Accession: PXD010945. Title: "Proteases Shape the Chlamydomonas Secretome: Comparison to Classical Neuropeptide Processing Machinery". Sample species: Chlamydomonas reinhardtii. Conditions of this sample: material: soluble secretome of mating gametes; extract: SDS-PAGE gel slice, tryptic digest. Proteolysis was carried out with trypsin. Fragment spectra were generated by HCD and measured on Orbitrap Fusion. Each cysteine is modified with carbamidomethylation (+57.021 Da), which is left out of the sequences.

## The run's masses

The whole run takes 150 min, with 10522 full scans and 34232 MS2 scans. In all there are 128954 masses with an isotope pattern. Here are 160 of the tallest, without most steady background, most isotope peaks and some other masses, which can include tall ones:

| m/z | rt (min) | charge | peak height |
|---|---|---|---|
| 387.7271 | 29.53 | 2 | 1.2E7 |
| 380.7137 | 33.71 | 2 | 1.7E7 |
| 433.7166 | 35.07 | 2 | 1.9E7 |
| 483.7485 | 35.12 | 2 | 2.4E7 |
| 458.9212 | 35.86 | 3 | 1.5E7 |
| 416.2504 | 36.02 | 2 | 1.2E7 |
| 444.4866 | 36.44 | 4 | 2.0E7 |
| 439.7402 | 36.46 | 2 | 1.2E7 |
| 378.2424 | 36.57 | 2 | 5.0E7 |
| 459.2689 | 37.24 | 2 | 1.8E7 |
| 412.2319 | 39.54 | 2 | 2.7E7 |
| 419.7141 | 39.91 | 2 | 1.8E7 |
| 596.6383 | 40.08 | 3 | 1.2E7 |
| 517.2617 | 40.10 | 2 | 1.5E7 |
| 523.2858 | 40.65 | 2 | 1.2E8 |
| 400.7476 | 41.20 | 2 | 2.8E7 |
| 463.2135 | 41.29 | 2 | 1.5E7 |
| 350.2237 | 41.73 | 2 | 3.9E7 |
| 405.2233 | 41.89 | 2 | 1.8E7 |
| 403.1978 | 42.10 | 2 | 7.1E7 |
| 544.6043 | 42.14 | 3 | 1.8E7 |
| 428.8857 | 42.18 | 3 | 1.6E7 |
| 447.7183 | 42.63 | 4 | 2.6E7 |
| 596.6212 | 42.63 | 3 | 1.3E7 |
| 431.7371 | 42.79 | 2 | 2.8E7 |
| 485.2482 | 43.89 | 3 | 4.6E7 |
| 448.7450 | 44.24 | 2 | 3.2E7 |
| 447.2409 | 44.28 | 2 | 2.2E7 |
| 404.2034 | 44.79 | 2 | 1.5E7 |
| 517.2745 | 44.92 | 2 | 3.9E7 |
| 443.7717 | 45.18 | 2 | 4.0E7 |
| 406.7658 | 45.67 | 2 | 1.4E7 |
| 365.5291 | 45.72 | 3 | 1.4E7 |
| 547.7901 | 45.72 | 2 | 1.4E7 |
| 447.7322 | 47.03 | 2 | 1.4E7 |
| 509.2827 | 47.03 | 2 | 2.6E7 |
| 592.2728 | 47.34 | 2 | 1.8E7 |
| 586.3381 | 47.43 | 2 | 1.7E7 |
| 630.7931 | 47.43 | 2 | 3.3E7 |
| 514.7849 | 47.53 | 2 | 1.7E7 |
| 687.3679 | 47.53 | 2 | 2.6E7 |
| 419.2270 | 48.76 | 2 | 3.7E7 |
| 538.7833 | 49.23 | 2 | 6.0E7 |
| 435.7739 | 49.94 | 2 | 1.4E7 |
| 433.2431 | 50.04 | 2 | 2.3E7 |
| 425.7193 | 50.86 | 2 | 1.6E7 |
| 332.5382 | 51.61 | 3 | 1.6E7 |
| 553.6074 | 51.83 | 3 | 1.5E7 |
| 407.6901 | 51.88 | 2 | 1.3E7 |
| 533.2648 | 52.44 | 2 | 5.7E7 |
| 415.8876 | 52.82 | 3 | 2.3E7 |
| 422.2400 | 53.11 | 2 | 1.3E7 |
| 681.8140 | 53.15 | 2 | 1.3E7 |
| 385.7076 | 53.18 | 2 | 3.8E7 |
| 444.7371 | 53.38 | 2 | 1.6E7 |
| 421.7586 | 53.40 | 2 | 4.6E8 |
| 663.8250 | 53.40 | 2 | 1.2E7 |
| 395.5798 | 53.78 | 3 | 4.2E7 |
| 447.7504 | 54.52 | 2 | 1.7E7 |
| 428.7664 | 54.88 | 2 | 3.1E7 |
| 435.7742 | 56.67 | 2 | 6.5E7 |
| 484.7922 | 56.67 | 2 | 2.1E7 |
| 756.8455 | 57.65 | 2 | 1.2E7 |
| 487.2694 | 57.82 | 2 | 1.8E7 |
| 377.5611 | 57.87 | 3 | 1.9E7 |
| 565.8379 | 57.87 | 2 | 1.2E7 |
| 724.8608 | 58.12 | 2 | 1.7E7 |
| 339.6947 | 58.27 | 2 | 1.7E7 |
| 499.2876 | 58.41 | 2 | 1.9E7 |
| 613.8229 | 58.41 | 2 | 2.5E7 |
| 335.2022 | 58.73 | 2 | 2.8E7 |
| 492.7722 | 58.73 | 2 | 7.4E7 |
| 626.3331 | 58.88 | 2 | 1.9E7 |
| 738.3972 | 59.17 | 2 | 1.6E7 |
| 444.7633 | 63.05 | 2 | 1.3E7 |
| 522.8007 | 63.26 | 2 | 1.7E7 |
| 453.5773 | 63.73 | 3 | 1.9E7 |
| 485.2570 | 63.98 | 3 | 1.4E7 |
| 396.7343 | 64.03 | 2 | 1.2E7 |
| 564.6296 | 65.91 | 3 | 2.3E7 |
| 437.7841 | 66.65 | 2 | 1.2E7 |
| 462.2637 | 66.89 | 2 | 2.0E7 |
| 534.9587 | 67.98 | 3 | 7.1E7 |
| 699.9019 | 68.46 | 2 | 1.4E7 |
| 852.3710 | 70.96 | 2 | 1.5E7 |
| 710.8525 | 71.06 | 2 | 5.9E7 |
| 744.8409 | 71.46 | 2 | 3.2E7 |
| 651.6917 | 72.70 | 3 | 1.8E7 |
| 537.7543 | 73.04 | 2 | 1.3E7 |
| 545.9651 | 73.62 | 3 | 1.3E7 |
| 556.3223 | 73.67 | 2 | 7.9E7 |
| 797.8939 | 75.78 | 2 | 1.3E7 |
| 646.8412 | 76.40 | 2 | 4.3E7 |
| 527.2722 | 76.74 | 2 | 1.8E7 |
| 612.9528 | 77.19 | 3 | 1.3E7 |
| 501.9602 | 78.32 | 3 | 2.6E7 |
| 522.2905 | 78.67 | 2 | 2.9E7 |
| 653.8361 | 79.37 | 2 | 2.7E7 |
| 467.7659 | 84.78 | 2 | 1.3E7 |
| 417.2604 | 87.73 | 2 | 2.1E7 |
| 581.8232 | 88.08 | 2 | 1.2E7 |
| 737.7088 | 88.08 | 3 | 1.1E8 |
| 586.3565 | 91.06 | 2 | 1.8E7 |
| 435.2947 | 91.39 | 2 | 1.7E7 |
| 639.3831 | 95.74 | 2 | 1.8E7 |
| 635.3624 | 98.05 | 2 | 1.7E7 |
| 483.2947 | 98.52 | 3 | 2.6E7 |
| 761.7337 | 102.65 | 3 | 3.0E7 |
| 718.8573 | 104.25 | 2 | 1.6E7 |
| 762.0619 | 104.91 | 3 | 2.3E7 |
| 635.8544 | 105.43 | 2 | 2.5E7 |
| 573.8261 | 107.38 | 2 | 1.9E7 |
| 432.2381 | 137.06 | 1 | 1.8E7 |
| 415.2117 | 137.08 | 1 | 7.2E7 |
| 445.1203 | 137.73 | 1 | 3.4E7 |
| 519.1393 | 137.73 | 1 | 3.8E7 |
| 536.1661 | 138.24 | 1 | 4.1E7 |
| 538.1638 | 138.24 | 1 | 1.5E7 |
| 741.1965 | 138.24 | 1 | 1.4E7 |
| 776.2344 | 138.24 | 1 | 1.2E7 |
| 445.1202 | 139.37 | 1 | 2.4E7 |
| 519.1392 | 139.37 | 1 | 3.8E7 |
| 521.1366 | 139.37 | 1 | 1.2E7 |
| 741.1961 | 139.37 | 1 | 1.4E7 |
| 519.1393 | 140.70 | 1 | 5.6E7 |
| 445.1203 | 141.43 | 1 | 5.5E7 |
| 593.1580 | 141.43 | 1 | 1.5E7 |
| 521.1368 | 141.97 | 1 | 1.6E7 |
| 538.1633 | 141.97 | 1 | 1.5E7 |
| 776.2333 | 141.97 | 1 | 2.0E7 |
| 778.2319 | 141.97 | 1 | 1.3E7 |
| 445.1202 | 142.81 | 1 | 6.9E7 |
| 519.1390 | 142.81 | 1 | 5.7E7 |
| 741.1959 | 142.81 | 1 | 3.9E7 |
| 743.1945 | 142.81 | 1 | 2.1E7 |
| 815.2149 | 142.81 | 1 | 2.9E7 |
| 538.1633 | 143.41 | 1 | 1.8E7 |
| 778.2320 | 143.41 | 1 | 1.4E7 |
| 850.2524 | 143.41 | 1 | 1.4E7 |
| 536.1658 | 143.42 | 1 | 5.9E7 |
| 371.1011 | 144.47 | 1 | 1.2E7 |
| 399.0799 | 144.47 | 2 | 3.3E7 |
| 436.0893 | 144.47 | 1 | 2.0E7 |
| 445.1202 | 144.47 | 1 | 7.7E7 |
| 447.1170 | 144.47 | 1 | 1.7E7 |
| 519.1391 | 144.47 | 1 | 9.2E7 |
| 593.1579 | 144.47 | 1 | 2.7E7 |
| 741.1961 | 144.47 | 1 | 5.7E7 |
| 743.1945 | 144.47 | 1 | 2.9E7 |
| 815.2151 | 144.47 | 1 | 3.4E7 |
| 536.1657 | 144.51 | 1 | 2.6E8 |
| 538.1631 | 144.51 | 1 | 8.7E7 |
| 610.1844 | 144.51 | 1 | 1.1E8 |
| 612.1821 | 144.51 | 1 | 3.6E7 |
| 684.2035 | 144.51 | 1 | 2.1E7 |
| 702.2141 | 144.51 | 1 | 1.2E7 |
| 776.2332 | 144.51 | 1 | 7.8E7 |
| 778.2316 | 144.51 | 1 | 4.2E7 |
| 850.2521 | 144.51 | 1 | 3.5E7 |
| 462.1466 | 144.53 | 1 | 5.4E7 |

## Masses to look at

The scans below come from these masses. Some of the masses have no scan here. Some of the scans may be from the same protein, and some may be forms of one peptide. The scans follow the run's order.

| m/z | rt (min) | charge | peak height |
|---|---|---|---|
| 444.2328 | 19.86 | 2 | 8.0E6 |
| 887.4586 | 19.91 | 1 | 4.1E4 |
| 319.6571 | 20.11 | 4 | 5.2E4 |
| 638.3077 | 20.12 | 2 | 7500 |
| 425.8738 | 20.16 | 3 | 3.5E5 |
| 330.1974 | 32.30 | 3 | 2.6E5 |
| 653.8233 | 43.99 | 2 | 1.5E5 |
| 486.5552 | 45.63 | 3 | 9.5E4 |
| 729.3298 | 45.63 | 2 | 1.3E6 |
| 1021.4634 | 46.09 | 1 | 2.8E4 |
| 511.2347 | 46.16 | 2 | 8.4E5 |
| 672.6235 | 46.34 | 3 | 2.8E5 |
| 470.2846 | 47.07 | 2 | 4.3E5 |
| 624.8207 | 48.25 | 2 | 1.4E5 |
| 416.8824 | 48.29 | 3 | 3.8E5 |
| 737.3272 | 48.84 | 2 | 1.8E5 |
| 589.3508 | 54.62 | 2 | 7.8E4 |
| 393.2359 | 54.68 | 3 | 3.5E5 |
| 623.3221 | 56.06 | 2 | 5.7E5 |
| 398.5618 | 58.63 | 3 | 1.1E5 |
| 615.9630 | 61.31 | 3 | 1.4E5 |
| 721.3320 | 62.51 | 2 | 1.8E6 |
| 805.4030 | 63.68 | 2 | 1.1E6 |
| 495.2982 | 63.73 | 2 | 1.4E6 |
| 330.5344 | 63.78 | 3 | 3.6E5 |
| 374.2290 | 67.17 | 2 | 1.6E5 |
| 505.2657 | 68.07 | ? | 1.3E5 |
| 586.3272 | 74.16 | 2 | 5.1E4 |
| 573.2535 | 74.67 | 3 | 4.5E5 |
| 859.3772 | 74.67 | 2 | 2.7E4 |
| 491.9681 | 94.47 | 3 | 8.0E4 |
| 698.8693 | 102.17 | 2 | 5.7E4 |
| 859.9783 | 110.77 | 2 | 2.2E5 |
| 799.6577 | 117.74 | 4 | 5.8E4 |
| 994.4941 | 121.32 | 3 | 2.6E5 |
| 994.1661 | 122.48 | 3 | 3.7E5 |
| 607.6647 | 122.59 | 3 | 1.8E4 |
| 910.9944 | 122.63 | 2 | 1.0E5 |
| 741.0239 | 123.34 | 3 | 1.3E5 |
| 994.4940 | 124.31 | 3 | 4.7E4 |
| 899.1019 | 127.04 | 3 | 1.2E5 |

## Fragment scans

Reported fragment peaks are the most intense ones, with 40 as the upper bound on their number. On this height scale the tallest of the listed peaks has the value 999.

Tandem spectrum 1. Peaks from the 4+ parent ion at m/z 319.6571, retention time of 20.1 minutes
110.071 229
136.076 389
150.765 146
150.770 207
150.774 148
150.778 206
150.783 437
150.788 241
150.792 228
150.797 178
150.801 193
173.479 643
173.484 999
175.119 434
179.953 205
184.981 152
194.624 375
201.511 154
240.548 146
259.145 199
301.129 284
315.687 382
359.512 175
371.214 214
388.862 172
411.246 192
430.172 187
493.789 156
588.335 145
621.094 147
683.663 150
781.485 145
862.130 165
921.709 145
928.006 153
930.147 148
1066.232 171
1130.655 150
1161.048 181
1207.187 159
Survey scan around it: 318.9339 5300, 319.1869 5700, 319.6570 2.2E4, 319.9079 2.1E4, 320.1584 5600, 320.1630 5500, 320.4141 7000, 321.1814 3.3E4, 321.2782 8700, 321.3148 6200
Matches:
  YHESELEGRR (very high, 99%)
Matched peaks:
ion	m/z
Imm-H	110.071
Imm-Y	136.076
y(1)	175.119
y(3)^2	194.624
y(4)^2	259.145
b(2)	301.129
y(5)^2	315.687
y(3)-17	371.214
b(3)	430.172

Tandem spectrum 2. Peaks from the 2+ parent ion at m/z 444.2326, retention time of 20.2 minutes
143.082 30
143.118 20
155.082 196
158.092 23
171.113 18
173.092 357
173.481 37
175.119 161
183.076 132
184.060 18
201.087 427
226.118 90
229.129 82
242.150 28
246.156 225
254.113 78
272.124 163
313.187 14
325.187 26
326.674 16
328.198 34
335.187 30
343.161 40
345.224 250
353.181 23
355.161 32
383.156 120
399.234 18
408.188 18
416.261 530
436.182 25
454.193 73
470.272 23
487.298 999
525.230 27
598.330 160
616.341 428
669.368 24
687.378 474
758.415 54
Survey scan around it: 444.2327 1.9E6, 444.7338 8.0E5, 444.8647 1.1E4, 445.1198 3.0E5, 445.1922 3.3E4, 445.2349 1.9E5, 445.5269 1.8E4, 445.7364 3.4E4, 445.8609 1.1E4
Matches:
  EAAEAAVAR (very high, 99%)
Matched peaks:
ion	m/z
internal AA	143.082
internal AV-28	143.118
y(1)-17	158.092
internal AV	171.113
a(2)	173.092
y(1)	175.119
b(2)-18	183.076
b(2)	201.087
y(2)-17	229.129
internal AAV	242.150
y(2)	246.156
b(3)-18	254.113
b(3)	272.124
internal AAVA	313.187
y(3)-17	328.198
y(7)-18^2	335.187
internal AAEA	343.161
y(3)	345.224
b(4)-18	383.156
y(4)-17	399.234
y(4)	416.261
b(5)-18	454.193
y(5)-17	470.272
y(5)	487.298
b(6)-18	525.230
y(6)-18	598.330
y(6)	616.341
y(7)-18	669.368
y(7)	687.378
y(8)	758.415

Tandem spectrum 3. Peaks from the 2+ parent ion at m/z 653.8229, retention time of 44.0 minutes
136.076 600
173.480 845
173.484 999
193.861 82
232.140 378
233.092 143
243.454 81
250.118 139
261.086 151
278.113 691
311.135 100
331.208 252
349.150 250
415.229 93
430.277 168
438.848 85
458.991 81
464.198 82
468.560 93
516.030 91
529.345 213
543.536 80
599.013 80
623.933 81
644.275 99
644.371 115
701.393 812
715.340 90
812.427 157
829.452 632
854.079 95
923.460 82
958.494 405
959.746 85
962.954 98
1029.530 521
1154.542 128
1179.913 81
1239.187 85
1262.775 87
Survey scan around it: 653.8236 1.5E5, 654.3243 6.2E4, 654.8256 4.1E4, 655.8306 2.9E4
Matches:
  YNAEQGDVVVGR (very high, 99%)
Matched peaks:
ion	m/z
Imm-Y	136.076
y(2)	232.140
a(2)	250.118
b(2)-17	261.086
b(2)	278.113
y(3)	331.208
b(3)	349.150
y(8)^2	415.229
y(4)	430.277
y(5)	529.345
y(6)	644.371
y(7)	701.393
y(8)-17	812.427
y(8)	829.452
y(9)	958.494
y(10)	1029.530

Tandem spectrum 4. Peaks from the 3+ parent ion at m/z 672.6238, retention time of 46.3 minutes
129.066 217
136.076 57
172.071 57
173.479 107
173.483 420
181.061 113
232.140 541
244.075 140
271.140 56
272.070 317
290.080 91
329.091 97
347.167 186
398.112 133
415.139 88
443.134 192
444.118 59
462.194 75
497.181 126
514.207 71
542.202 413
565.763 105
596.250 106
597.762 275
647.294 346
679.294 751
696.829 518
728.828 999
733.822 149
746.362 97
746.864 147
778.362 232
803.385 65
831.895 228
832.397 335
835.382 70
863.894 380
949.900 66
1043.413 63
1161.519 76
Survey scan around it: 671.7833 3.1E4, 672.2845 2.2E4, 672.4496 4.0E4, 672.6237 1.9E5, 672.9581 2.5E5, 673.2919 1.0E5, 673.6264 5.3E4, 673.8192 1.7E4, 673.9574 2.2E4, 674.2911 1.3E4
Matches:
  ECGNVVYTNVM(+15.99)RDDDGR (very high, 99%)
Matched peaks:
ion	m/z
Imm-Y	136.076
internal GN	172.071
y(2)	232.140
internal GNV	271.140
b(2)-18	272.070
b(2)	290.080
b(3)-18	329.091
y(3)	347.167
b(4)-18	443.134
b(4)-17	444.118
y(4)	462.194
b(5)-18	542.202
y(10)-64^2	565.763
y(10)^2	597.762
y(11)-64^2	647.294
y(11)^2	679.294
y(12)-64^2	696.829
y(12)^2	728.828
y(13)-64^2	746.362
y(13)-64^2 M+1	746.864
y(13)^2	778.362
y(14)-64^2	803.385
y(15)-64^2	831.895
y(15)-64^2 M+1	832.397
y(14)^2	835.382
y(15)^2	863.894

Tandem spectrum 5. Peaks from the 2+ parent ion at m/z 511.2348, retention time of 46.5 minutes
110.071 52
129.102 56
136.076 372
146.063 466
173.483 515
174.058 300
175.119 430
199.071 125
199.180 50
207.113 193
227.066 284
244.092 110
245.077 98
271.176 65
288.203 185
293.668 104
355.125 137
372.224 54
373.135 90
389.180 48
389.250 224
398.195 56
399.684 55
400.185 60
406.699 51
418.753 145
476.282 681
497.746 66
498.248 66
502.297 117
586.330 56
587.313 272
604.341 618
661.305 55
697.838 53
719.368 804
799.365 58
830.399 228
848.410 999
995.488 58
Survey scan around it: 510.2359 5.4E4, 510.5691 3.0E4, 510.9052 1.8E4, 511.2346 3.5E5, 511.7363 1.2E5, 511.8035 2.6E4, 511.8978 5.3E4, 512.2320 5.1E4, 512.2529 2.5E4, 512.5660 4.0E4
Matches:
  (+42.01)-MEDQSTIR (very high, 99%)
Matched peaks:
ion	m/z
a(1)	146.063
b(1)	174.058
y(1)	175.119
internal ED-18	227.066
internal DQ	244.092
internal ED	245.077
y(2)-17	271.176
y(2)	288.203
y(5)-18^2	293.668
internal EDQ-18	355.125
y(3)-17	372.224
internal EDQ	373.135
y(3)	389.250
y(4)	476.282
y(5)-18	586.330
y(5)-17	587.313
y(5)	604.341
y(6)	719.368
y(7)-18	830.399
y(7)	848.410

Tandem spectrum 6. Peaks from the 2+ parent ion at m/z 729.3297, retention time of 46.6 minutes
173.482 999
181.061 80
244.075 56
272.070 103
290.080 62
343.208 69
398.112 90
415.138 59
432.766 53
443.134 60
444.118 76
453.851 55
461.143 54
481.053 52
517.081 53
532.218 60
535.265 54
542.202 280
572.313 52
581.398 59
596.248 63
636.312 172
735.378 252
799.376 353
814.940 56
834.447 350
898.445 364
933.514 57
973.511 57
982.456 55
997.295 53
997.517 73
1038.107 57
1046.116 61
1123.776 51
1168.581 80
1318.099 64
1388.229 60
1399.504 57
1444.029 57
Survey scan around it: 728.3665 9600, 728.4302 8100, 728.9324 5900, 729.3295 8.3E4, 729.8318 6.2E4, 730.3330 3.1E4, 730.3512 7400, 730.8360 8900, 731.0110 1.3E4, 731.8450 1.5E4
Matches:
  ECGNVVYTNVM(+15.99)R (very high, 99%)
Matched peaks:
ion	m/z
b(2)-18	272.070
b(2)	290.080
b(4)-18	443.134
b(4)-17	444.118
b(4)	461.143
y(4)	535.265
b(5)-18	542.202
y(5)-64	572.313
y(5)	636.312
y(6)-64	735.378
y(6)	799.376
y(7)-64	834.447
y(7)	898.445
y(8)-64	933.514
y(8)	997.517
y(10)	1168.581

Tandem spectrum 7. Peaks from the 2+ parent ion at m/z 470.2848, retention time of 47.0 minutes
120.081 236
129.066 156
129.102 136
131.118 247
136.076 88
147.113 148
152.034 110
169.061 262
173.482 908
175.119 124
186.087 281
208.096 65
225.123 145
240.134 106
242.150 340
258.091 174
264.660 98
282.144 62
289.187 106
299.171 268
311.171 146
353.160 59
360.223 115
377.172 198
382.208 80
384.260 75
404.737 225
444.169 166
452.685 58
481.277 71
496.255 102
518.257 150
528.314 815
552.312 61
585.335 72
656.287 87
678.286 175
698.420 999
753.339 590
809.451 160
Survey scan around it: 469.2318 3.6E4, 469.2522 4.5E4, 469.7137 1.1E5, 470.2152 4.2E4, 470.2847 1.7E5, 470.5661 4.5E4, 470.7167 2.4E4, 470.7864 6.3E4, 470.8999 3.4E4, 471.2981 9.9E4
Matches:
  LQGLPAAAAK (very high, 99%)
Matched peaks:
ion	m/z
y(1)-18	129.102
y(1)	147.113
b(2)-17	225.123
internal PAA	240.134
b(2)	242.150
y(6)^2	264.660
b(3)-17	282.144
y(3)	289.187
b(3)	299.171
internal PAAA	311.171
y(4)	360.223
internal PAAAA	382.208
y(6)	528.314
y(8)	698.420
y(9)-17	809.451

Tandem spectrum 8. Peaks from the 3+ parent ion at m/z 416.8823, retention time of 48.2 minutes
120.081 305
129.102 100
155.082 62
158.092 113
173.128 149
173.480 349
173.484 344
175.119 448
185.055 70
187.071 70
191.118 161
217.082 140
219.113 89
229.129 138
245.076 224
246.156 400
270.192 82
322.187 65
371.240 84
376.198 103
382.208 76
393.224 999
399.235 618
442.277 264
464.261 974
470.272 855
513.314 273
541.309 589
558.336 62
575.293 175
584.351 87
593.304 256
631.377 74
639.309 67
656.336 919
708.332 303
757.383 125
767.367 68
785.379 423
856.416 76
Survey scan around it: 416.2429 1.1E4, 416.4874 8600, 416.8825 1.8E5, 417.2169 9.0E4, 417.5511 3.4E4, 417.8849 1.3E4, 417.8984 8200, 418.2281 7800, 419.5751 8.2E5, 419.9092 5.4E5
Matches:
  RLEAADEAFAR (very high, 99%)
Matched peaks:
ion	m/z
Imm-F	120.081
y(1)-17	158.092
y(1)	175.119
internal AD	187.071
b(3)-18^2	191.118
internal DE-28	217.082
internal AF	219.113
y(2)-17	229.129
internal DE	245.076
y(2)	246.156
b(2)	270.192
a(3)	371.240
y(3)-17	376.198
b(3)-17	382.208
y(3)	393.224
b(3)	399.235
a(4)	442.277
y(4)	464.261
b(4)	470.272
a(5)	513.314
b(5)	541.309
y(5)-18	575.293
y(5)	593.304
b(6)-17	639.309
b(6)	656.336
y(6)	708.332
a(7)	757.383
b(7)-18	767.367
b(7)	785.379
b(8)	856.416

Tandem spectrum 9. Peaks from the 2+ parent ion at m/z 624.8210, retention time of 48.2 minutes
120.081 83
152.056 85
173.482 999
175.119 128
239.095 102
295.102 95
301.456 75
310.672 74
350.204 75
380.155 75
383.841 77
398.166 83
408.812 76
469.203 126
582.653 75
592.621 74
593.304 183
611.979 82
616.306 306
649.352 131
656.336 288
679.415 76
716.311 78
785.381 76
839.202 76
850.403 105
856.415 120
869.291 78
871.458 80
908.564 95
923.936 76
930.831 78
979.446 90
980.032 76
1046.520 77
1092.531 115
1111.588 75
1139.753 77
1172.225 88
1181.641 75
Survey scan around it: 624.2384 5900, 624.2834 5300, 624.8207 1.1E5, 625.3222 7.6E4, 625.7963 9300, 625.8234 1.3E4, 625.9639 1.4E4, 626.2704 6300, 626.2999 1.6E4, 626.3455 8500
The same neutral mass as scan 8, at another charge and at about the same time. The peaks in common include scan 8's b(6), b(7), b(8), y(1) and y(5).
Matches:
  RLEAADEAFAR (very high, 99%)
Matched peaks:
ion	m/z
Imm-F	120.081
y(1)	175.119
y(5)	593.304
prec-17^2	616.306
b(6)	656.336
b(7)	785.381
y(8)	850.403
b(8)	856.415
y(9)	979.446
y(10)	1092.531

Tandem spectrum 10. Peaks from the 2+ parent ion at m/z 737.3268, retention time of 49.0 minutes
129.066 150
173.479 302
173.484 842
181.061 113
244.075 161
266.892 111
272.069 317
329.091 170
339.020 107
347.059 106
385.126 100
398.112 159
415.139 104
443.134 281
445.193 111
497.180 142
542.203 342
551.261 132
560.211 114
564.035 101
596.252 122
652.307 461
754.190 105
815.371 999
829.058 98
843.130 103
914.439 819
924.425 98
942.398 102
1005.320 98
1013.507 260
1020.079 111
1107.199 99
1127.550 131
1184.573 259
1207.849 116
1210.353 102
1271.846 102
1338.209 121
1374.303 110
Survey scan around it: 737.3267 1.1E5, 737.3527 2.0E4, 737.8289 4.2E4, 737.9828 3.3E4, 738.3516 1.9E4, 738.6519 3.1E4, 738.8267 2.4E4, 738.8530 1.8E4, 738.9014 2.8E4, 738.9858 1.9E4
Compared with scan 6, this peptide measures about 15.99 Da heavier. Moved by the same mass: that scan's y(4) to 551.261, y(5) to 652.307, y(6) to 815.371, y(7) to 914.439, y(8) to 1013.507.
Matches:
  ECGNVVYTNVM(+31.99)R (high, 85%)
Matched peaks:
ion	m/z
b(2)-18	272.069
b(3)-18	329.091
b(4)-18	443.134
b(5)-18	542.203
y(4)	551.261
b(5)	560.211
y(5)	652.307
y(6)	815.371
y(7)	914.439
y(8)	1013.507
y(9)	1127.550
y(10)	1184.573

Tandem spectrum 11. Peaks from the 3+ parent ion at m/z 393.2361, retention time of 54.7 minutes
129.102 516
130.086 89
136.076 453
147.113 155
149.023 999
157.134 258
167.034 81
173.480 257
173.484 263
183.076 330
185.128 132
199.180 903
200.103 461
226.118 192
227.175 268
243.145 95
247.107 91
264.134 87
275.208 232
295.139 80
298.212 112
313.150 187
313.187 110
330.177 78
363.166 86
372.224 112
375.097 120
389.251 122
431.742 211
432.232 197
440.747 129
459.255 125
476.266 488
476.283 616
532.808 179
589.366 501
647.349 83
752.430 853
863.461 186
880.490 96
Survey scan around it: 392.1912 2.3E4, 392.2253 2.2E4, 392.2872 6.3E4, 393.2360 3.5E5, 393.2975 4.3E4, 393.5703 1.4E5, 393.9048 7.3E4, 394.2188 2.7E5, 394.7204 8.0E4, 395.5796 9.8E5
Matches:
  LLAQYLSNKK (very high, 99%)
Matched peaks:
ion	m/z
y(1)-18	129.102
y(1)-17	130.086
Imm-Y	136.076
y(1)	147.113
internal LA-28	157.134
internal LA	185.128
a(2)	199.180
internal AQ	200.103
b(2)	227.175
internal NK	243.145
y(2)	275.208
b(3)	298.212
internal LAQ	313.187
internal SNK	330.177
internal AQY	363.166
y(3)-17	372.224
y(3)	389.251
y(7)-18^2	431.742
y(7)-17^2	432.232
y(7)^2	440.747
y(4)-17	459.255
y(8)^2	476.266
y(4)	476.283
y(9)^2	532.808
y(5)	589.366
y(6)	752.430
y(7)-17	863.461
y(7)	880.490

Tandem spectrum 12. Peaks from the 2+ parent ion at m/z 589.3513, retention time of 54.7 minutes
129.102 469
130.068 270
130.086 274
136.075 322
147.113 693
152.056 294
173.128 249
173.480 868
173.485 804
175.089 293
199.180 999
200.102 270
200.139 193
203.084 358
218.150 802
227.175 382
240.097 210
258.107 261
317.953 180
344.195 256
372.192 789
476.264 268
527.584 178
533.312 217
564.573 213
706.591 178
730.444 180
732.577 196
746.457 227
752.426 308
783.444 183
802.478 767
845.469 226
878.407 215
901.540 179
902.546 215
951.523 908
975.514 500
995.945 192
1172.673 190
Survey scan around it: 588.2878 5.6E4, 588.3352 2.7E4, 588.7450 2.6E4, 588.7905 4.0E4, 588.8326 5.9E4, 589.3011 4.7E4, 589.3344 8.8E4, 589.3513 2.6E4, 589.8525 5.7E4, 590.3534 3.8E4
The same neutral mass as scan 11, at another charge and at about the same time. Shared peaks include that scan's b(2), y(1), y(6) and y(8)^2.
Matches:
  LLAQYLSNKK (high, 90%)
Matched peaks:
ion	m/z
y(1)-18	129.102
y(1)-17	130.086
Imm-Y	136.075
y(1)	147.113
a(2)	199.180
b(2)	227.175
y(8)^2	476.264
y(6)	752.426
y(8)	951.523

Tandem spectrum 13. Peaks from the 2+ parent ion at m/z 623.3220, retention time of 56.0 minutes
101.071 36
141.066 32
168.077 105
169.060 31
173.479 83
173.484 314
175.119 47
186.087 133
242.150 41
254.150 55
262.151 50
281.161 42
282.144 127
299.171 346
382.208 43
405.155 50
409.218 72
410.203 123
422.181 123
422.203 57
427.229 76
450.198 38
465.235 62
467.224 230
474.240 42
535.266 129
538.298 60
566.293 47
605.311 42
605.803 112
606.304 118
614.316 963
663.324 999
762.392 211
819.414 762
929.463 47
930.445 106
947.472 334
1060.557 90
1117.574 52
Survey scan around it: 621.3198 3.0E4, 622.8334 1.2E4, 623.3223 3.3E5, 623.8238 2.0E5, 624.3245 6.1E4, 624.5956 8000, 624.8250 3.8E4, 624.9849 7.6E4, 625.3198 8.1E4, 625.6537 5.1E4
Matches:
  QGLQGVGAICSR (very high, 99%)
Matched peaks:
ion	m/z
a(1)	101.071
b(2)-18	168.077
b(2)-17	169.060
y(1)	175.119
b(2)	186.087
internal LQ	242.150
y(2)	262.151
b(3)-18	281.161
b(3)-17	282.144
b(3)	299.171
y(3)-17	405.155
b(4)-18	409.218
y(3)	422.181
b(4)	427.229
y(9)-18^2	465.235
b(5)-17	467.224
y(9)^2	474.240
y(4)	535.266
b(6)-17	566.293
y(5)	606.304
prec-18^2	614.316
y(6)	663.324
y(7)	762.392
y(8)	819.414
y(9)-18	929.463
y(9)-17	930.445
y(9)	947.472
y(10)	1060.557
y(11)	1117.574

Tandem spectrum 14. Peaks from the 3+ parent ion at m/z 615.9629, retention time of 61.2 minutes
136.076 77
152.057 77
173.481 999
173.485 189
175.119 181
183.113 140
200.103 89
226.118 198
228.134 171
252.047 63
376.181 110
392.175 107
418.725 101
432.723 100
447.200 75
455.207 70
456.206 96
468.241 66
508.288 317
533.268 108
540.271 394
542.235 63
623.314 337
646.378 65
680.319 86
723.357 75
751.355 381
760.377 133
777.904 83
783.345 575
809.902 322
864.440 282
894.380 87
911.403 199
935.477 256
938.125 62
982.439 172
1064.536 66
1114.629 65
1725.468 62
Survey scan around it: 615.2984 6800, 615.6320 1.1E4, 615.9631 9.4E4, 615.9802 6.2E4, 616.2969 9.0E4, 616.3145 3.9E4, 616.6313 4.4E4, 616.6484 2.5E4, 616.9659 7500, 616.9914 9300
Matches:
  VMSHPQALAQCDGYLR (very high, 99%)
Matched peaks:
ion	m/z
Imm-Y	136.076
y(1)	175.119
internal QA	200.103
internal PQ	226.118
b(7)^2	376.181
y(6)^2	392.175
b(8)^2	432.723
y(7)-18^2	447.200
b(4)	455.207
y(7)^2	456.206
b(9)^2	468.241
y(4)	508.288
y(5)	623.314
b(6)	680.319
a(7)	723.357
b(7)	751.355
y(6)	783.345
b(8)	864.440
y(7)-17	894.380
y(7)	911.403
b(9)	935.477
y(8)	982.439

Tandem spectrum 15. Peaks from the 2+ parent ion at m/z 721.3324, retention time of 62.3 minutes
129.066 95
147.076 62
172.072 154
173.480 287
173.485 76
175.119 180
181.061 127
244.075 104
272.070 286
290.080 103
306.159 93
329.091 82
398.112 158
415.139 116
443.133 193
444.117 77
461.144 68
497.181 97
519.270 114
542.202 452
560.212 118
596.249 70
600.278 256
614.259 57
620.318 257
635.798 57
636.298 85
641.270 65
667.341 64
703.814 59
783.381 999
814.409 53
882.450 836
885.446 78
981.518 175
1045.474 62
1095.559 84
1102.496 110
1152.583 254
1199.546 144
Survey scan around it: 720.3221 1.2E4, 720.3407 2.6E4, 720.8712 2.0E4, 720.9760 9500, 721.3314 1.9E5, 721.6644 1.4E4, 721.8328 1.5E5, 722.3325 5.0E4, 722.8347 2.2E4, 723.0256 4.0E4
Compared with scan 6, this peptide measures about 15.99 Da lighter. Shared peaks include that scan's b(2) and b(4). Shifted by that mass: that scan's y(4) to 519.270, y(5) to 620.318, y(6) to 783.381, y(7) to 882.450, y(8) to 981.518.
Matches:
  ECGNVVYTNVMR (very high, 99%)
Matched peaks:
ion	m/z
internal GN	172.072
y(1)	175.119
b(2)-18	272.070
b(2)	290.080
y(2)	306.159
b(3)-18	329.091
b(4)-18	443.133
b(4)-17	444.117
b(4)	461.144
y(4)	519.270
b(5)-18	542.202
b(5)	560.212
y(5)	620.318
b(6)-18	641.270
y(6)	783.381
y(7)	882.450
y(8)	981.518
y(9)	1095.559
y(10)	1152.583

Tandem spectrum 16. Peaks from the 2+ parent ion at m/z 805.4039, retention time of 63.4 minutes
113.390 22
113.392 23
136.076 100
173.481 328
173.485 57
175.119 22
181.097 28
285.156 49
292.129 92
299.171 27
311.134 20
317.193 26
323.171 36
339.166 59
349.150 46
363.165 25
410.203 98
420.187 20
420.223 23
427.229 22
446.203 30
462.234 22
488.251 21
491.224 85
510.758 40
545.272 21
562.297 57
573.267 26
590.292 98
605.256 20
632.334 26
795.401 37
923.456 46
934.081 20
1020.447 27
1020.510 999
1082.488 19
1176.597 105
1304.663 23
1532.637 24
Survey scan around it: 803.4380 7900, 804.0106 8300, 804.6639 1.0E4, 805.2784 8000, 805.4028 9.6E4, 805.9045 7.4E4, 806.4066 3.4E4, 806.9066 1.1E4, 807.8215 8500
Matches:
  AAYQGVPGAYSEVAAR (very high, 99%)
Matched peaks:
ion	m/z
Imm-Y	136.076
y(1)	175.119
internal QGV	285.156
internal YQ	292.129
y(3)	317.193
internal YQG	349.150
internal AYQ	363.165
internal AYQG	420.187
y(9)^2	462.234
b(5)	491.224
y(10)^2	510.758
a(6)	562.297
b(6)-17	573.267
b(6)	590.292
internal PGAYSE	605.256
y(6)	632.334
y(7)	795.401
y(9)	923.456
y(10)	1020.510
y(12)	1176.597
y(13)	1304.663

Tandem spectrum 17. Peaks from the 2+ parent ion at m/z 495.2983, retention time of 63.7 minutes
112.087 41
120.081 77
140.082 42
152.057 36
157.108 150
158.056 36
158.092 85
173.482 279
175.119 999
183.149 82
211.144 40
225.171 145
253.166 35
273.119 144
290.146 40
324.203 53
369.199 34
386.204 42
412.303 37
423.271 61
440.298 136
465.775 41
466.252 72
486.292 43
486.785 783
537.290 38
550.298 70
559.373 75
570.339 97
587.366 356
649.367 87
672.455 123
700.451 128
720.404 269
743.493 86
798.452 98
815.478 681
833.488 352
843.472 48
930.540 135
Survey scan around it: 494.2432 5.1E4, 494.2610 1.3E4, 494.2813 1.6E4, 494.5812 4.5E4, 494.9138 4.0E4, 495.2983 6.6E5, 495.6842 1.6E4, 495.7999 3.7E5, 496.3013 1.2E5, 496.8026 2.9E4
Matches:
  RLAVFIDR (very high, 99%)
Matched peaks:
ion	m/z
Imm-R-17	112.087
Imm-F	120.081
y(1)-18	157.108
y(1)-17	158.092
y(1)	175.119
b(2)-17	253.166
y(2)-17	273.119
y(2)	290.146
b(3)-17	324.203
y(3)-17	386.204
a(4)	412.303
b(4)-17	423.271
b(4)	440.298
prec-18^2	486.292
prec-17^2	486.785
y(4)	550.298
a(5)	559.373
b(5)-17	570.339
b(5)	587.366
y(5)	649.367
a(6)	672.455
b(6)	700.451
y(6)	720.404
b(7)-17	798.452
b(7)	815.478
y(7)	833.488

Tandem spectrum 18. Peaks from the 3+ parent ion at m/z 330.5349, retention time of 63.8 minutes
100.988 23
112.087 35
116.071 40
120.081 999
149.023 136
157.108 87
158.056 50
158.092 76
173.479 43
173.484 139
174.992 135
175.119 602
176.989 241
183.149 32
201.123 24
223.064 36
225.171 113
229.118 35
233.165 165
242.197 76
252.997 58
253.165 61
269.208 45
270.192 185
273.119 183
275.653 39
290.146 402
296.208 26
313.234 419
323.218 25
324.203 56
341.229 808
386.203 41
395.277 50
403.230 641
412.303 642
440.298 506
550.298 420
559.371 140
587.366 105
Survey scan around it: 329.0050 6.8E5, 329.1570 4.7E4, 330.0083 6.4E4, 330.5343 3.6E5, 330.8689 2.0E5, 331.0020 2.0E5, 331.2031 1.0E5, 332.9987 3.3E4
The same neutral mass as scan 17, at another charge and at about the same time. Recurring here: scan 17's b(4), b(5), y(1), y(2) and y(4).
Matches:
  RLAVFIDR (very high, 99%)
Matched peaks:
ion	m/z
Imm-R-17	112.087
Imm-F	120.081
y(1)-18	157.108
y(1)-17	158.092
y(1)	175.119
internal ID-28	201.123
internal ID	229.118
a(2)	242.197
b(2)-17	253.165
b(2)	270.192
y(2)-17	273.119
y(4)^2	275.653
y(2)	290.146
a(3)	313.234
b(3)-18	323.218
b(3)-17	324.203
b(3)	341.229
y(3)-17	386.203
y(3)	403.230
a(4)	412.303
b(4)	440.298
y(4)	550.298
a(5)	559.371
b(5)	587.366

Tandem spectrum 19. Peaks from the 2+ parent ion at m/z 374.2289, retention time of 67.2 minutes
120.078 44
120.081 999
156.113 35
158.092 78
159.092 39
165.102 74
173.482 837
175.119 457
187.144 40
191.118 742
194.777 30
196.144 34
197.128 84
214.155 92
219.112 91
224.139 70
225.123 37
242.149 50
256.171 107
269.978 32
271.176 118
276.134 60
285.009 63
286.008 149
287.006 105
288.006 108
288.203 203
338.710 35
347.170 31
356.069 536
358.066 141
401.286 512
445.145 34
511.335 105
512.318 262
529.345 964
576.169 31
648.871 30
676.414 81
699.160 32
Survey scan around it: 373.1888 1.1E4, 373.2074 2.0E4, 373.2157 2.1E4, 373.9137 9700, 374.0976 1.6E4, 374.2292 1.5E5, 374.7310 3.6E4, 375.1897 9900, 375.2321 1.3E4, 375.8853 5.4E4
Matches:
  AFGALLR (very high, 99%)
Matched peaks:
ion	m/z
Imm-F	120.081
y(1)-17	158.092
y(1)	175.119
a(2)	191.118
b(2)	219.112
internal GAL	242.149
y(2)-17	271.176
b(3)	276.134
y(2)	288.203
y(6)^2	338.710
b(4)	347.170
y(3)	401.286
y(5)-17	512.318
y(5)	529.345
y(6)	676.414

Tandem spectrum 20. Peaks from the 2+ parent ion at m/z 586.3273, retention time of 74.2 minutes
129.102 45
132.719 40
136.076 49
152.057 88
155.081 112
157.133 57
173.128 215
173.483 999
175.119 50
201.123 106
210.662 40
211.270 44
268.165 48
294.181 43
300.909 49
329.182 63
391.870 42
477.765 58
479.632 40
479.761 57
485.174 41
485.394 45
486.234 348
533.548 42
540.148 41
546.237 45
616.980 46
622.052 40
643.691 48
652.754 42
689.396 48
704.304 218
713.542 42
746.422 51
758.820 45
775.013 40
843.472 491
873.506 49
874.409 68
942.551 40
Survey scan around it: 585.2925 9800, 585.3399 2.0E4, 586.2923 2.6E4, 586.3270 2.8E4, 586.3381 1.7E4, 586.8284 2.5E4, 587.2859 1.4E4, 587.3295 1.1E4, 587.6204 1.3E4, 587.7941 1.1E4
Matches:
  SLQPGPGQLFK (very high, 99%)
Matched peaks:
ion	m/z
y(1)-18	129.102
a(2)	173.128
b(2)	201.123
y(2)	294.181
b(3)	329.182
y(6)	689.396
y(7)	746.422
y(8)	843.472

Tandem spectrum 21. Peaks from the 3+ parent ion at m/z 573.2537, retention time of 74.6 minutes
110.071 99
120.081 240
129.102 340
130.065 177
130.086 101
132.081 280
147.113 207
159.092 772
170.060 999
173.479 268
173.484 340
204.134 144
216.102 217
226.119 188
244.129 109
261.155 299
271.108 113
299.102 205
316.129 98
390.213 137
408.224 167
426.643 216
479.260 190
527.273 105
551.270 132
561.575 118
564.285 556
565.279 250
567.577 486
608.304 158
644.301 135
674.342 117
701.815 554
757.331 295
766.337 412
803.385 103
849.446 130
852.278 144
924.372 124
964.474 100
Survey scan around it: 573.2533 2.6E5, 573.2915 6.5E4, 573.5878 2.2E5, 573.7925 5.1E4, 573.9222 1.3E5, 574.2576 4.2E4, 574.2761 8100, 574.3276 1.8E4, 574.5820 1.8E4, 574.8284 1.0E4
Matches:
  WEDADHDLQEAFNK (very high, 99%)
Matched peaks:
ion	m/z
Imm-H	110.071
Imm-F	120.081
y(1)-18	129.102
y(1)-17	130.086
y(1)	147.113
Imm-W	159.092
y(2)-17	244.129
y(2)	261.155
b(2)	316.129
y(3)	408.224
y(4)	479.260
y(9)^2	551.270
prec-17^3	567.577
y(5)	608.304
y(11)^2	644.301
y(12)^2	701.815
y(13)-18^2	757.331
y(13)^2	766.337
y(7)	849.446
y(8)	964.474
Probable co-eluting peptide: QTLEFHWGK [z=2] - y(2) 204.134, y(3) 390.213, y(4) 527.273, y(5) 674.342, y(6) 803.385

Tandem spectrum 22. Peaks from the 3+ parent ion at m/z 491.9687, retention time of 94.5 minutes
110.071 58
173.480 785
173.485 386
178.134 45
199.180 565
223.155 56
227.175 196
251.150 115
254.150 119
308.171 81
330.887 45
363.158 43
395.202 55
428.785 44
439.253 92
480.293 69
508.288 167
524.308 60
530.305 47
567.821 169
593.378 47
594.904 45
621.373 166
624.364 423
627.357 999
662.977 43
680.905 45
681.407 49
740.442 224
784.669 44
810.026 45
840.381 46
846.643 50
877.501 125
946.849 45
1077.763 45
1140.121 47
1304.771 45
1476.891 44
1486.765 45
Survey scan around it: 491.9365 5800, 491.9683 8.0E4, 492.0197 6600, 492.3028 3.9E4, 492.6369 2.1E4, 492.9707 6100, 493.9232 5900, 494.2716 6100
Matches:
  LLLSAVHLPGGIQR (very high, 99%)
Matched peaks:
ion	m/z
Imm-H	110.071
a(2)	199.180
internal HL-28	223.155
b(2)	227.175
internal HL	251.150
internal AVH	308.171
internal SAVH	395.202
y(8)^2	439.253
y(10)^2	524.308
y(5)	530.305
y(11)^2	567.821
y(12)^2	624.364
y(6)	627.357
y(13)^2	680.905
y(13)^2 M+1	681.407
y(7)	740.442
y(8)	877.501

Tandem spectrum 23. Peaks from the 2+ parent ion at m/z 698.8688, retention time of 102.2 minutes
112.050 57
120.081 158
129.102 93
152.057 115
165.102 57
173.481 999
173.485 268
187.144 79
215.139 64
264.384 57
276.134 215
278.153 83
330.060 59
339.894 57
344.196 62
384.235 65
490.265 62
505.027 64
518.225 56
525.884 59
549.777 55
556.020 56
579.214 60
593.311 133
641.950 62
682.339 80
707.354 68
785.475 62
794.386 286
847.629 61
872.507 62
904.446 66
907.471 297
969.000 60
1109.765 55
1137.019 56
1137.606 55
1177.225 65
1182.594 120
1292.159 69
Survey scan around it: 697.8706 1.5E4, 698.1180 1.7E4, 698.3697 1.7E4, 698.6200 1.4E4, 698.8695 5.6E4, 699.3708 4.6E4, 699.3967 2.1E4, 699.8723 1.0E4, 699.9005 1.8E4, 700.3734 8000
Matches:
  LTFQLSNPAFMK (very high, 99%)
Matched peaks:
ion	m/z
Imm-F	120.081
y(1)-18	129.102
a(2)	187.144
b(2)	215.139
y(2)	278.153
b(3)-18	344.196
b(4)	490.265
y(5)	593.311
y(6)	707.354
y(7)	794.386
y(8)	907.471
y(10)	1182.594

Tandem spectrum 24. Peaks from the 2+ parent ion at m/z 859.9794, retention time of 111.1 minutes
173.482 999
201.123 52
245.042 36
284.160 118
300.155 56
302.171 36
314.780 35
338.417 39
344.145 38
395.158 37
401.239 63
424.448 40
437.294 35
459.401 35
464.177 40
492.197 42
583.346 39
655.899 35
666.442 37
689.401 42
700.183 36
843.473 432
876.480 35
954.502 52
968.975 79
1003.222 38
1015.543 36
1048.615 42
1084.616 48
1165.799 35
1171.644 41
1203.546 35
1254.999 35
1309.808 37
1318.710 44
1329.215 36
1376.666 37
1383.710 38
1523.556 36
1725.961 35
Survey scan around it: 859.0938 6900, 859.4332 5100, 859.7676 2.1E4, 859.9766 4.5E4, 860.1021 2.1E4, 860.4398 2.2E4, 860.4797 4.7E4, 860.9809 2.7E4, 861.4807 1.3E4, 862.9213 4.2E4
Compared with scan 20, this peptide measures about 547.30 Da heavier. Recurring here: scan 20's y(6) and y(8). Shifted by that mass: that scan's b(3) to 876.480 (b(8) here).
Matches:
  TSIVFSLQPGPGQLFK (high, 90%)
Matched peaks:
ion	m/z
b(3)-18	284.160
b(3)	302.171
b(4)	401.239
y(6)	689.401
y(8)	843.473
b(8)	876.480
y(9)-17	954.502
y(10)	1084.616
y(11)	1171.644
y(12)	1318.710

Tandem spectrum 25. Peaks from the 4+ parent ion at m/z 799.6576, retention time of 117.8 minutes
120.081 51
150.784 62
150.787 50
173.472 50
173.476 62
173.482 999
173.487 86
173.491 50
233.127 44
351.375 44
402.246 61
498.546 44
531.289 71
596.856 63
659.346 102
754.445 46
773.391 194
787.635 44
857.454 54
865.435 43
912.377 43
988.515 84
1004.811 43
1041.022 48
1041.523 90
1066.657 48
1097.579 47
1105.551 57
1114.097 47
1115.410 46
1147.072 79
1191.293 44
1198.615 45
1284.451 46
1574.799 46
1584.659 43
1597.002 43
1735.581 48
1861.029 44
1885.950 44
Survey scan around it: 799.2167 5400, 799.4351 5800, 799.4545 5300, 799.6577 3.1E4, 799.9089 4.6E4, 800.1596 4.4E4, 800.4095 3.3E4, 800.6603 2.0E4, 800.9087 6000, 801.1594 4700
Matches:
  SKGWGIVEFESPEEALHAIQTLNGAELGGR (high, 90%)
Matched peaks:
ion	m/z
Imm-F	120.081
y(4)	402.246
y(5)	531.289
y(7)	659.346
y(8)	773.391
b(8)	857.454
b(24)^3	865.435
y(19)^2	988.515
b(19)^2	1041.022
b(19)^2 M+1	1041.523
y(11)-18	1097.579
b(21)-17^2	1147.072

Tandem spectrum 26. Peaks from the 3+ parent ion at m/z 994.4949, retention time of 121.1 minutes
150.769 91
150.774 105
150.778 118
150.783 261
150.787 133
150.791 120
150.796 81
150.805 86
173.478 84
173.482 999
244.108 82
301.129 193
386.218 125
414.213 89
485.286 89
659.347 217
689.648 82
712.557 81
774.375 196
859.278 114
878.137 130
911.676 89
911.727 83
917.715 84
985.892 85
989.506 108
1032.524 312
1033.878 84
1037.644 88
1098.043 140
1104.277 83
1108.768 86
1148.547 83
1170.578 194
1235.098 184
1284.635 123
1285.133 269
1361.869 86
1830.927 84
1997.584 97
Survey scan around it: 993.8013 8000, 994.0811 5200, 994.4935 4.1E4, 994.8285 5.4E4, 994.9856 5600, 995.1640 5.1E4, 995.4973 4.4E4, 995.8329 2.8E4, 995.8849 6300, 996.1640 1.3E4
Matches:
  GWGIVEFESPEEALHAIQTLN(+0.98)GAELGGR (high, 90%)
Matched peaks:
ion	m/z
b(2)	244.108
b(3)	301.129
a(4)	386.218
b(4)	414.213
y(7)	659.347
y(8)	774.375
y(20)^2	1032.524
y(22)^2	1170.578
y(23)^2	1235.098
y(24)^2	1284.635
y(24)^2 M+1	1285.133

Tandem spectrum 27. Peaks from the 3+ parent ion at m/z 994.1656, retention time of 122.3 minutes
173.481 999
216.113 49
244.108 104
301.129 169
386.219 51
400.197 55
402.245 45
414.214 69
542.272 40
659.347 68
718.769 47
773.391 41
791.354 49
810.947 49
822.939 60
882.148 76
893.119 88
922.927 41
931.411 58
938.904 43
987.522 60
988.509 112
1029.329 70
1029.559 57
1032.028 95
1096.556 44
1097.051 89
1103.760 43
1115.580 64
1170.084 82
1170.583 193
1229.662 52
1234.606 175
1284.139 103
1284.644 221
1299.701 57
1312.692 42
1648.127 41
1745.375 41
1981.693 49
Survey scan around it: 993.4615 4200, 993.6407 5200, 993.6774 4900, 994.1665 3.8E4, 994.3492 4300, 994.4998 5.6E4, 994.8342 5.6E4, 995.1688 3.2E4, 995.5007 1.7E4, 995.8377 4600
Compared with scan 26, the neutral mass is about 0.99 Da lighter. The peaks in common include that scan's b(2), b(3), b(4) and y(7). Moved by the same mass, divided by the ion's charge: that scan's y(8) to 773.391, y(20)^2 to 1032.028, y(22)^2 to 1170.084, y(23)^2 to 1234.606, y(24)^2 to 1284.139.
Matches:
  GWGIVEFESPEEALHAIQTLNGAELGGR (very high, 99%)
Matched peaks:
ion	m/z
a(2)	216.113
b(2)	244.108
b(3)	301.129
a(4)	386.219
y(4)	402.245
b(4)	414.214
y(7)	659.347
y(8)	773.391
y(16)^2	810.947
y(10)	987.522
y(19)^2	988.509
y(20)^2	1032.028
y(21)^2	1096.556
y(21)^2 M+1	1097.051
y(11)	1115.580
y(22)^2	1170.084
y(22)^2 M+1	1170.583
y(23)^2	1234.606
y(24)^2	1284.139
y(24)^2 M+1	1284.644
y(13)	1299.701

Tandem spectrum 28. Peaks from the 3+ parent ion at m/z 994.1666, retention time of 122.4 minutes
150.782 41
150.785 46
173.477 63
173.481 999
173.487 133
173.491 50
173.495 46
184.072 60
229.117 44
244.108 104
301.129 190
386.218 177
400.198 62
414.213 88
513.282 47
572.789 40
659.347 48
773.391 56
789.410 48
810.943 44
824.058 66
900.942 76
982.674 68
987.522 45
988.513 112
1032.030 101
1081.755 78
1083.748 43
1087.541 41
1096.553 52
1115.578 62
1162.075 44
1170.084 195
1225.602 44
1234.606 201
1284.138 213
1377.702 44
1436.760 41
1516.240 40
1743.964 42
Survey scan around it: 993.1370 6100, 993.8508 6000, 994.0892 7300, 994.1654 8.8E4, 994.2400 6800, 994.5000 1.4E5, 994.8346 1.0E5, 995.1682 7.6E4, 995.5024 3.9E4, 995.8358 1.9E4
The same precursor as scan 27 and at about the same time. The peaks in common include scan 27's y(11), y(16)^2, y(19)^2, y(20)^2, y(21)^2, y(22)^2, y(23)^2 and y(24)^2.
Matches:
  GWGIVEFESPEEALHAIQTLNGAELGGR (very high, 99%)
Matched peaks:
ion	m/z
internal VE	229.117
b(2)	244.108
b(3)	301.129
a(4)	386.218
b(4)	414.213
b(5)	513.282
y(7)	659.347
y(8)	773.391
y(16)^2	810.943
y(10)	987.522
y(19)^2	988.513
y(20)^2	1032.030
y(21)-18^2	1087.541
y(21)^2	1096.553
y(11)	1115.578
y(22)^2	1170.084
b(23)^2	1225.602
y(23)^2	1234.606
y(24)^2	1284.138
y(14)	1436.760

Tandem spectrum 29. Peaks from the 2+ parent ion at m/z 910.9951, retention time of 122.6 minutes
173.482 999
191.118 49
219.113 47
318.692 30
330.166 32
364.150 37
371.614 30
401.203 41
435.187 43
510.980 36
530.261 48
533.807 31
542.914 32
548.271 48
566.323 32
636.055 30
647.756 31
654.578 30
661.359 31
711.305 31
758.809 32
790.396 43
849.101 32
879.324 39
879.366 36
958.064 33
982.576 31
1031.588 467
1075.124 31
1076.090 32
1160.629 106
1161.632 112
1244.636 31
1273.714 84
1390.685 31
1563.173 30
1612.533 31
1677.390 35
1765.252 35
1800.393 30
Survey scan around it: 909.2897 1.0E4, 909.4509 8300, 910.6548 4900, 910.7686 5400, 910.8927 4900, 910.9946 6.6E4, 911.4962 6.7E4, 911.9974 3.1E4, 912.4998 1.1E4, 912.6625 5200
Matches:
  AFTDLLEPYGILEIAR (high, 90%)
Matched peaks:
ion	m/z
a(2)	191.118
b(2)	219.113
internal TDL	330.166
internal FTD	364.150
b(4)	435.187
b(5)-18	530.261
b(5)	548.271
b(6)	661.359
b(7)	790.396
y(9)	1031.588
y(10)	1160.629
y(10) M+1	1161.632
y(11)	1273.714

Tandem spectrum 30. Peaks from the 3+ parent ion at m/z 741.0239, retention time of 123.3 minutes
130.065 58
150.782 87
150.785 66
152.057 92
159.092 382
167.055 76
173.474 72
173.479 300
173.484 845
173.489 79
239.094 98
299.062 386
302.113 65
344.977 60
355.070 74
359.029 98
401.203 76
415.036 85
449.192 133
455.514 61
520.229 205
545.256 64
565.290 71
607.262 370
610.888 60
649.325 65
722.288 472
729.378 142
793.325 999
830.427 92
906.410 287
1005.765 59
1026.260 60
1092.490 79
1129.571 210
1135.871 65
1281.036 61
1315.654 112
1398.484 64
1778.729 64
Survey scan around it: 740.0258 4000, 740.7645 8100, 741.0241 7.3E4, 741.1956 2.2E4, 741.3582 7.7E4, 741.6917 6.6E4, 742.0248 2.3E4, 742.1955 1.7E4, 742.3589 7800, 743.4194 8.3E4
Matches:
  SKDDVLATLADWLADSACNR (very high, 99%)
Matched peaks:
ion	m/z
Imm-W	159.092
internal DW	302.113
internal TLAD	401.203
y(3)	449.192
y(4)	520.229
b(5)	545.256
b(11)^2	565.290
y(5)	607.262
b(12)-18^2	649.325
y(6)	722.288
b(7)	729.378
y(7)	793.325
b(8)	830.427
y(8)	906.410
y(9)	1092.490
b(11)	1129.571
b(12)	1315.654

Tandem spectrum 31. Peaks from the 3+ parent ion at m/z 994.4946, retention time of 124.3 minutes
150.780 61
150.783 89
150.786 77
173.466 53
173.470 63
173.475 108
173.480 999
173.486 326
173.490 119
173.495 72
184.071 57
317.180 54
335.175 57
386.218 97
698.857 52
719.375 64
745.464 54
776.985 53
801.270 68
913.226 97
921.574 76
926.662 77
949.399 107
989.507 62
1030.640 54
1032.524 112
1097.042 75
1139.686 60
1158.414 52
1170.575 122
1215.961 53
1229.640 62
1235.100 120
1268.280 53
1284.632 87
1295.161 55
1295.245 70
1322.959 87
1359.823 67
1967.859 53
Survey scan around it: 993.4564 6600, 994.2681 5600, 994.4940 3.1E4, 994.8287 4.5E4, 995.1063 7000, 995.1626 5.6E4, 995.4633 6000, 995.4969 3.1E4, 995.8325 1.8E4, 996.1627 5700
Same precursor as scan 26, but 3 min later. The peaks in common include scan 26's y(20)^2, y(22)^2, y(23)^2 and y(24)^2.
Matches:
  GWGIVEFESPEEALHAIQTLN(+0.98)GAELGGR (moderate, 80%)
  GWGIVEFESPEEALHAIQ(+0.98)TLNGAELGGR (very low, 5%)
Matched peaks, assuming the first:
ion	m/z
y(14)^2	719.375
y(20)^2	1032.524
y(21)^2	1097.042
y(22)^2	1170.575
y(12)	1229.640
y(23)^2	1235.100
y(24)^2	1284.632

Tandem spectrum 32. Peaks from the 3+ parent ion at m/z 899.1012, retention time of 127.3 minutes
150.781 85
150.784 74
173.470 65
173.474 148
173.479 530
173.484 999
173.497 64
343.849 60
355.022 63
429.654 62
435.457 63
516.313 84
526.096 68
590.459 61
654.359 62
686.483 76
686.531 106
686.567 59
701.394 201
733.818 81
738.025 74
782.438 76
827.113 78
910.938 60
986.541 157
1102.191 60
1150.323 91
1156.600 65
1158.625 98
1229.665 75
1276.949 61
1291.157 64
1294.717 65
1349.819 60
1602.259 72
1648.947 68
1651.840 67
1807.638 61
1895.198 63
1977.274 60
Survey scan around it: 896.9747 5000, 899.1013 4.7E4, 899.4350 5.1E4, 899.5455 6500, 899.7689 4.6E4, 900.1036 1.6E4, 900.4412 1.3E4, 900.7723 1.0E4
Matches:
  SM(+15.99)SATDDDATLTQLATAWVGQALGGAK (low, 60%)
Matched peaks:
ion	m/z
y(6)	516.313
y(8)	701.394
y(10)	986.541
y(12)	1158.625
y(13)	1229.665

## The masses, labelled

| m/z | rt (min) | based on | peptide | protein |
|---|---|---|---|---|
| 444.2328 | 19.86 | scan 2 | EAAEAAVAR | GBP1 |
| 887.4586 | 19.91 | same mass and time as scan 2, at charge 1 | EAAEAAVAR | GBP1 |
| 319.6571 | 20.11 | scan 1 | YHESELEGRR | GBP1 |
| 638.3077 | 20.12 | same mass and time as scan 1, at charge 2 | YHESELEGRR | GBP1 |
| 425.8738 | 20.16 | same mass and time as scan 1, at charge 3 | YHESELEGRR | GBP1 |
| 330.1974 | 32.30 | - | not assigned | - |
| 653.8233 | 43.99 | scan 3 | YNAEQGDVVVGR | S1 motif domain-containing protein (A0A2K3D3J5) |
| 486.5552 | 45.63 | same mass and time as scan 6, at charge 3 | ECGNVVYTNVM(+15.99)R | GBP1 |
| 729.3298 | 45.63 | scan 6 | ECGNVVYTNVM(+15.99)R | GBP1 |
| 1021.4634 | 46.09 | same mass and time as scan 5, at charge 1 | (+42.01)-MEDQSTIR | GBP1 |
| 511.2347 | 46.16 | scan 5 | (+42.01)-MEDQSTIR | GBP1 |
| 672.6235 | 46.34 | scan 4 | ECGNVVYTNVM(+15.99)RDDDGR | GBP1 |
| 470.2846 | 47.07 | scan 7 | LQGLPAAAAK | Lumazine-binding domain-containing protein (A8IPC9) |
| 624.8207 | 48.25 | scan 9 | RLEAADEAFAR | Coatomer subunit epsilon (A8IWB5) |
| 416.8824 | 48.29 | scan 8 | RLEAADEAFAR | Coatomer subunit epsilon (A8IWB5) |
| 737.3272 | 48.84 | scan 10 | ECGNVVYTNVM(+31.99)R | GBP1 |
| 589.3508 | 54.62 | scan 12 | LLAQYLSNKK | Coatomer subunit epsilon (A8IWB5) |
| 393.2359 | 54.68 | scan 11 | LLAQYLSNKK | Coatomer subunit epsilon (A8IWB5) |
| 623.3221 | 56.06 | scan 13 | QGLQGVGAICSR | Uncharacterized protein (A0A2K3DMS7) |
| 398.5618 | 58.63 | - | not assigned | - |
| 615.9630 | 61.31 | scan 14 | VMSHPQALAQCDGYLR | Uncharacterized protein (A0A2K3DMS7) |
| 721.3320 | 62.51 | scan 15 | ECGNVVYTNVMR | GBP1 |
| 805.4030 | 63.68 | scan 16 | AAYQGVPGAYSEVAAR | Uncharacterized protein (A0A2K3DMS7) |
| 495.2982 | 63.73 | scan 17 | RLAVFIDR | GBP1 |
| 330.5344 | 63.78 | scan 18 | RLAVFIDR | GBP1 |
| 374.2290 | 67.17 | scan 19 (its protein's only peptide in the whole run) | AFGALLR | Flagellar associated protein (A0A2K3D574) (rests on one peptide) |
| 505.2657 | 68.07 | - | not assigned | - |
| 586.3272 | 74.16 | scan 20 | SLQPGPGQLFK | Uncharacterized protein (A0A2K3DMS7) |
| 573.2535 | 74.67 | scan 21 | WEDADHDLQEAFNK | Coatomer subunit epsilon (A8IWB5) |
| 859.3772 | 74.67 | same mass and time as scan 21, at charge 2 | WEDADHDLQEAFNK | Coatomer subunit epsilon (A8IWB5) |
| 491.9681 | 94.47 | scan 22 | LLLSAVHLPGGIQR | S1 motif domain-containing protein (A0A2K3D3J5) |
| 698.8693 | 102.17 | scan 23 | LTFQLSNPAFMK | Lumazine-binding domain-containing protein (A8IPC9) |
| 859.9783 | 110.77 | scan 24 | TSIVFSLQPGPGQLFK | Uncharacterized protein (A0A2K3DMS7) |
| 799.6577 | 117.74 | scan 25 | SKGWGIVEFESPEEALHAIQTLNGAELGGR | GBP1 |
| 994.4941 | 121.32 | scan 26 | GWGIVEFESPEEALHAIQTLN(+0.98)GAELGGR | GBP1 |
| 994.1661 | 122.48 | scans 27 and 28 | GWGIVEFESPEEALHAIQTLNGAELGGR | GBP1 |
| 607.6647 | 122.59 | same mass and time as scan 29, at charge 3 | AFTDLLEPYGILEIAR | ACT domain-containing protein (A0A2K3E8D8) |
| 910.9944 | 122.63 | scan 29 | AFTDLLEPYGILEIAR | ACT domain-containing protein (A0A2K3E8D8) |
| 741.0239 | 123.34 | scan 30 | SKDDVLATLADWLADSACNR | Coatomer subunit epsilon (A8IWB5) |
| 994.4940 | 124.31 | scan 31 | GWGIVEFESPEEALHAIQTLN(+0.98)GAELGGR (site uncertain) | GBP1 |
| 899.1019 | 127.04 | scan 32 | SM(+15.99)SATDDDATLTQLATAWVGQALGGAK (uncertain) | Coatomer subunit epsilon (A8IWB5), if the peptide is right |

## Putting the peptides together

- Scans 1, 2, 4, 5, 6, 10, 15, 17, 18, 25, 26, 27, 28 and 31: 8 peptides of Gbp1p (GBP1, Q39568). These scans cover residues 1-8, 33-79 and 194-219 of its 221 residues.
- Scans 3 and 22: 2 peptides of S1 motif domain-containing protein (CHLRE_12g496450v5, A0A2K3D3J5). These scans cover residues 90-101 and 122-135 of its 328 residues.
- Scans 7 and 23: 2 peptides of Lumazine-binding domain-containing protein (CHLRE_06g296600v5, A8IPC9). These scans cover residues 121-132 and 206-215 of its 215 residues.
- Scans 8, 9, 11, 12, 21 and 30: 4 peptides of Coatomer subunit epsilon (CHLRE_13g592450v5, A8IWB5). These scans cover residues 72-101, 218-231 and 272-282 of its 288 residues. Scan 32 may belong here too.
- Scans 13, 14, 16, 20 and 24: 5 peptides of Uncharacterized protein (CHLRE_06g261800v5, A0A2K3DMS7). These scans cover residues 68-83, 164-179, 201-212 and 257-272 of its 374 residues.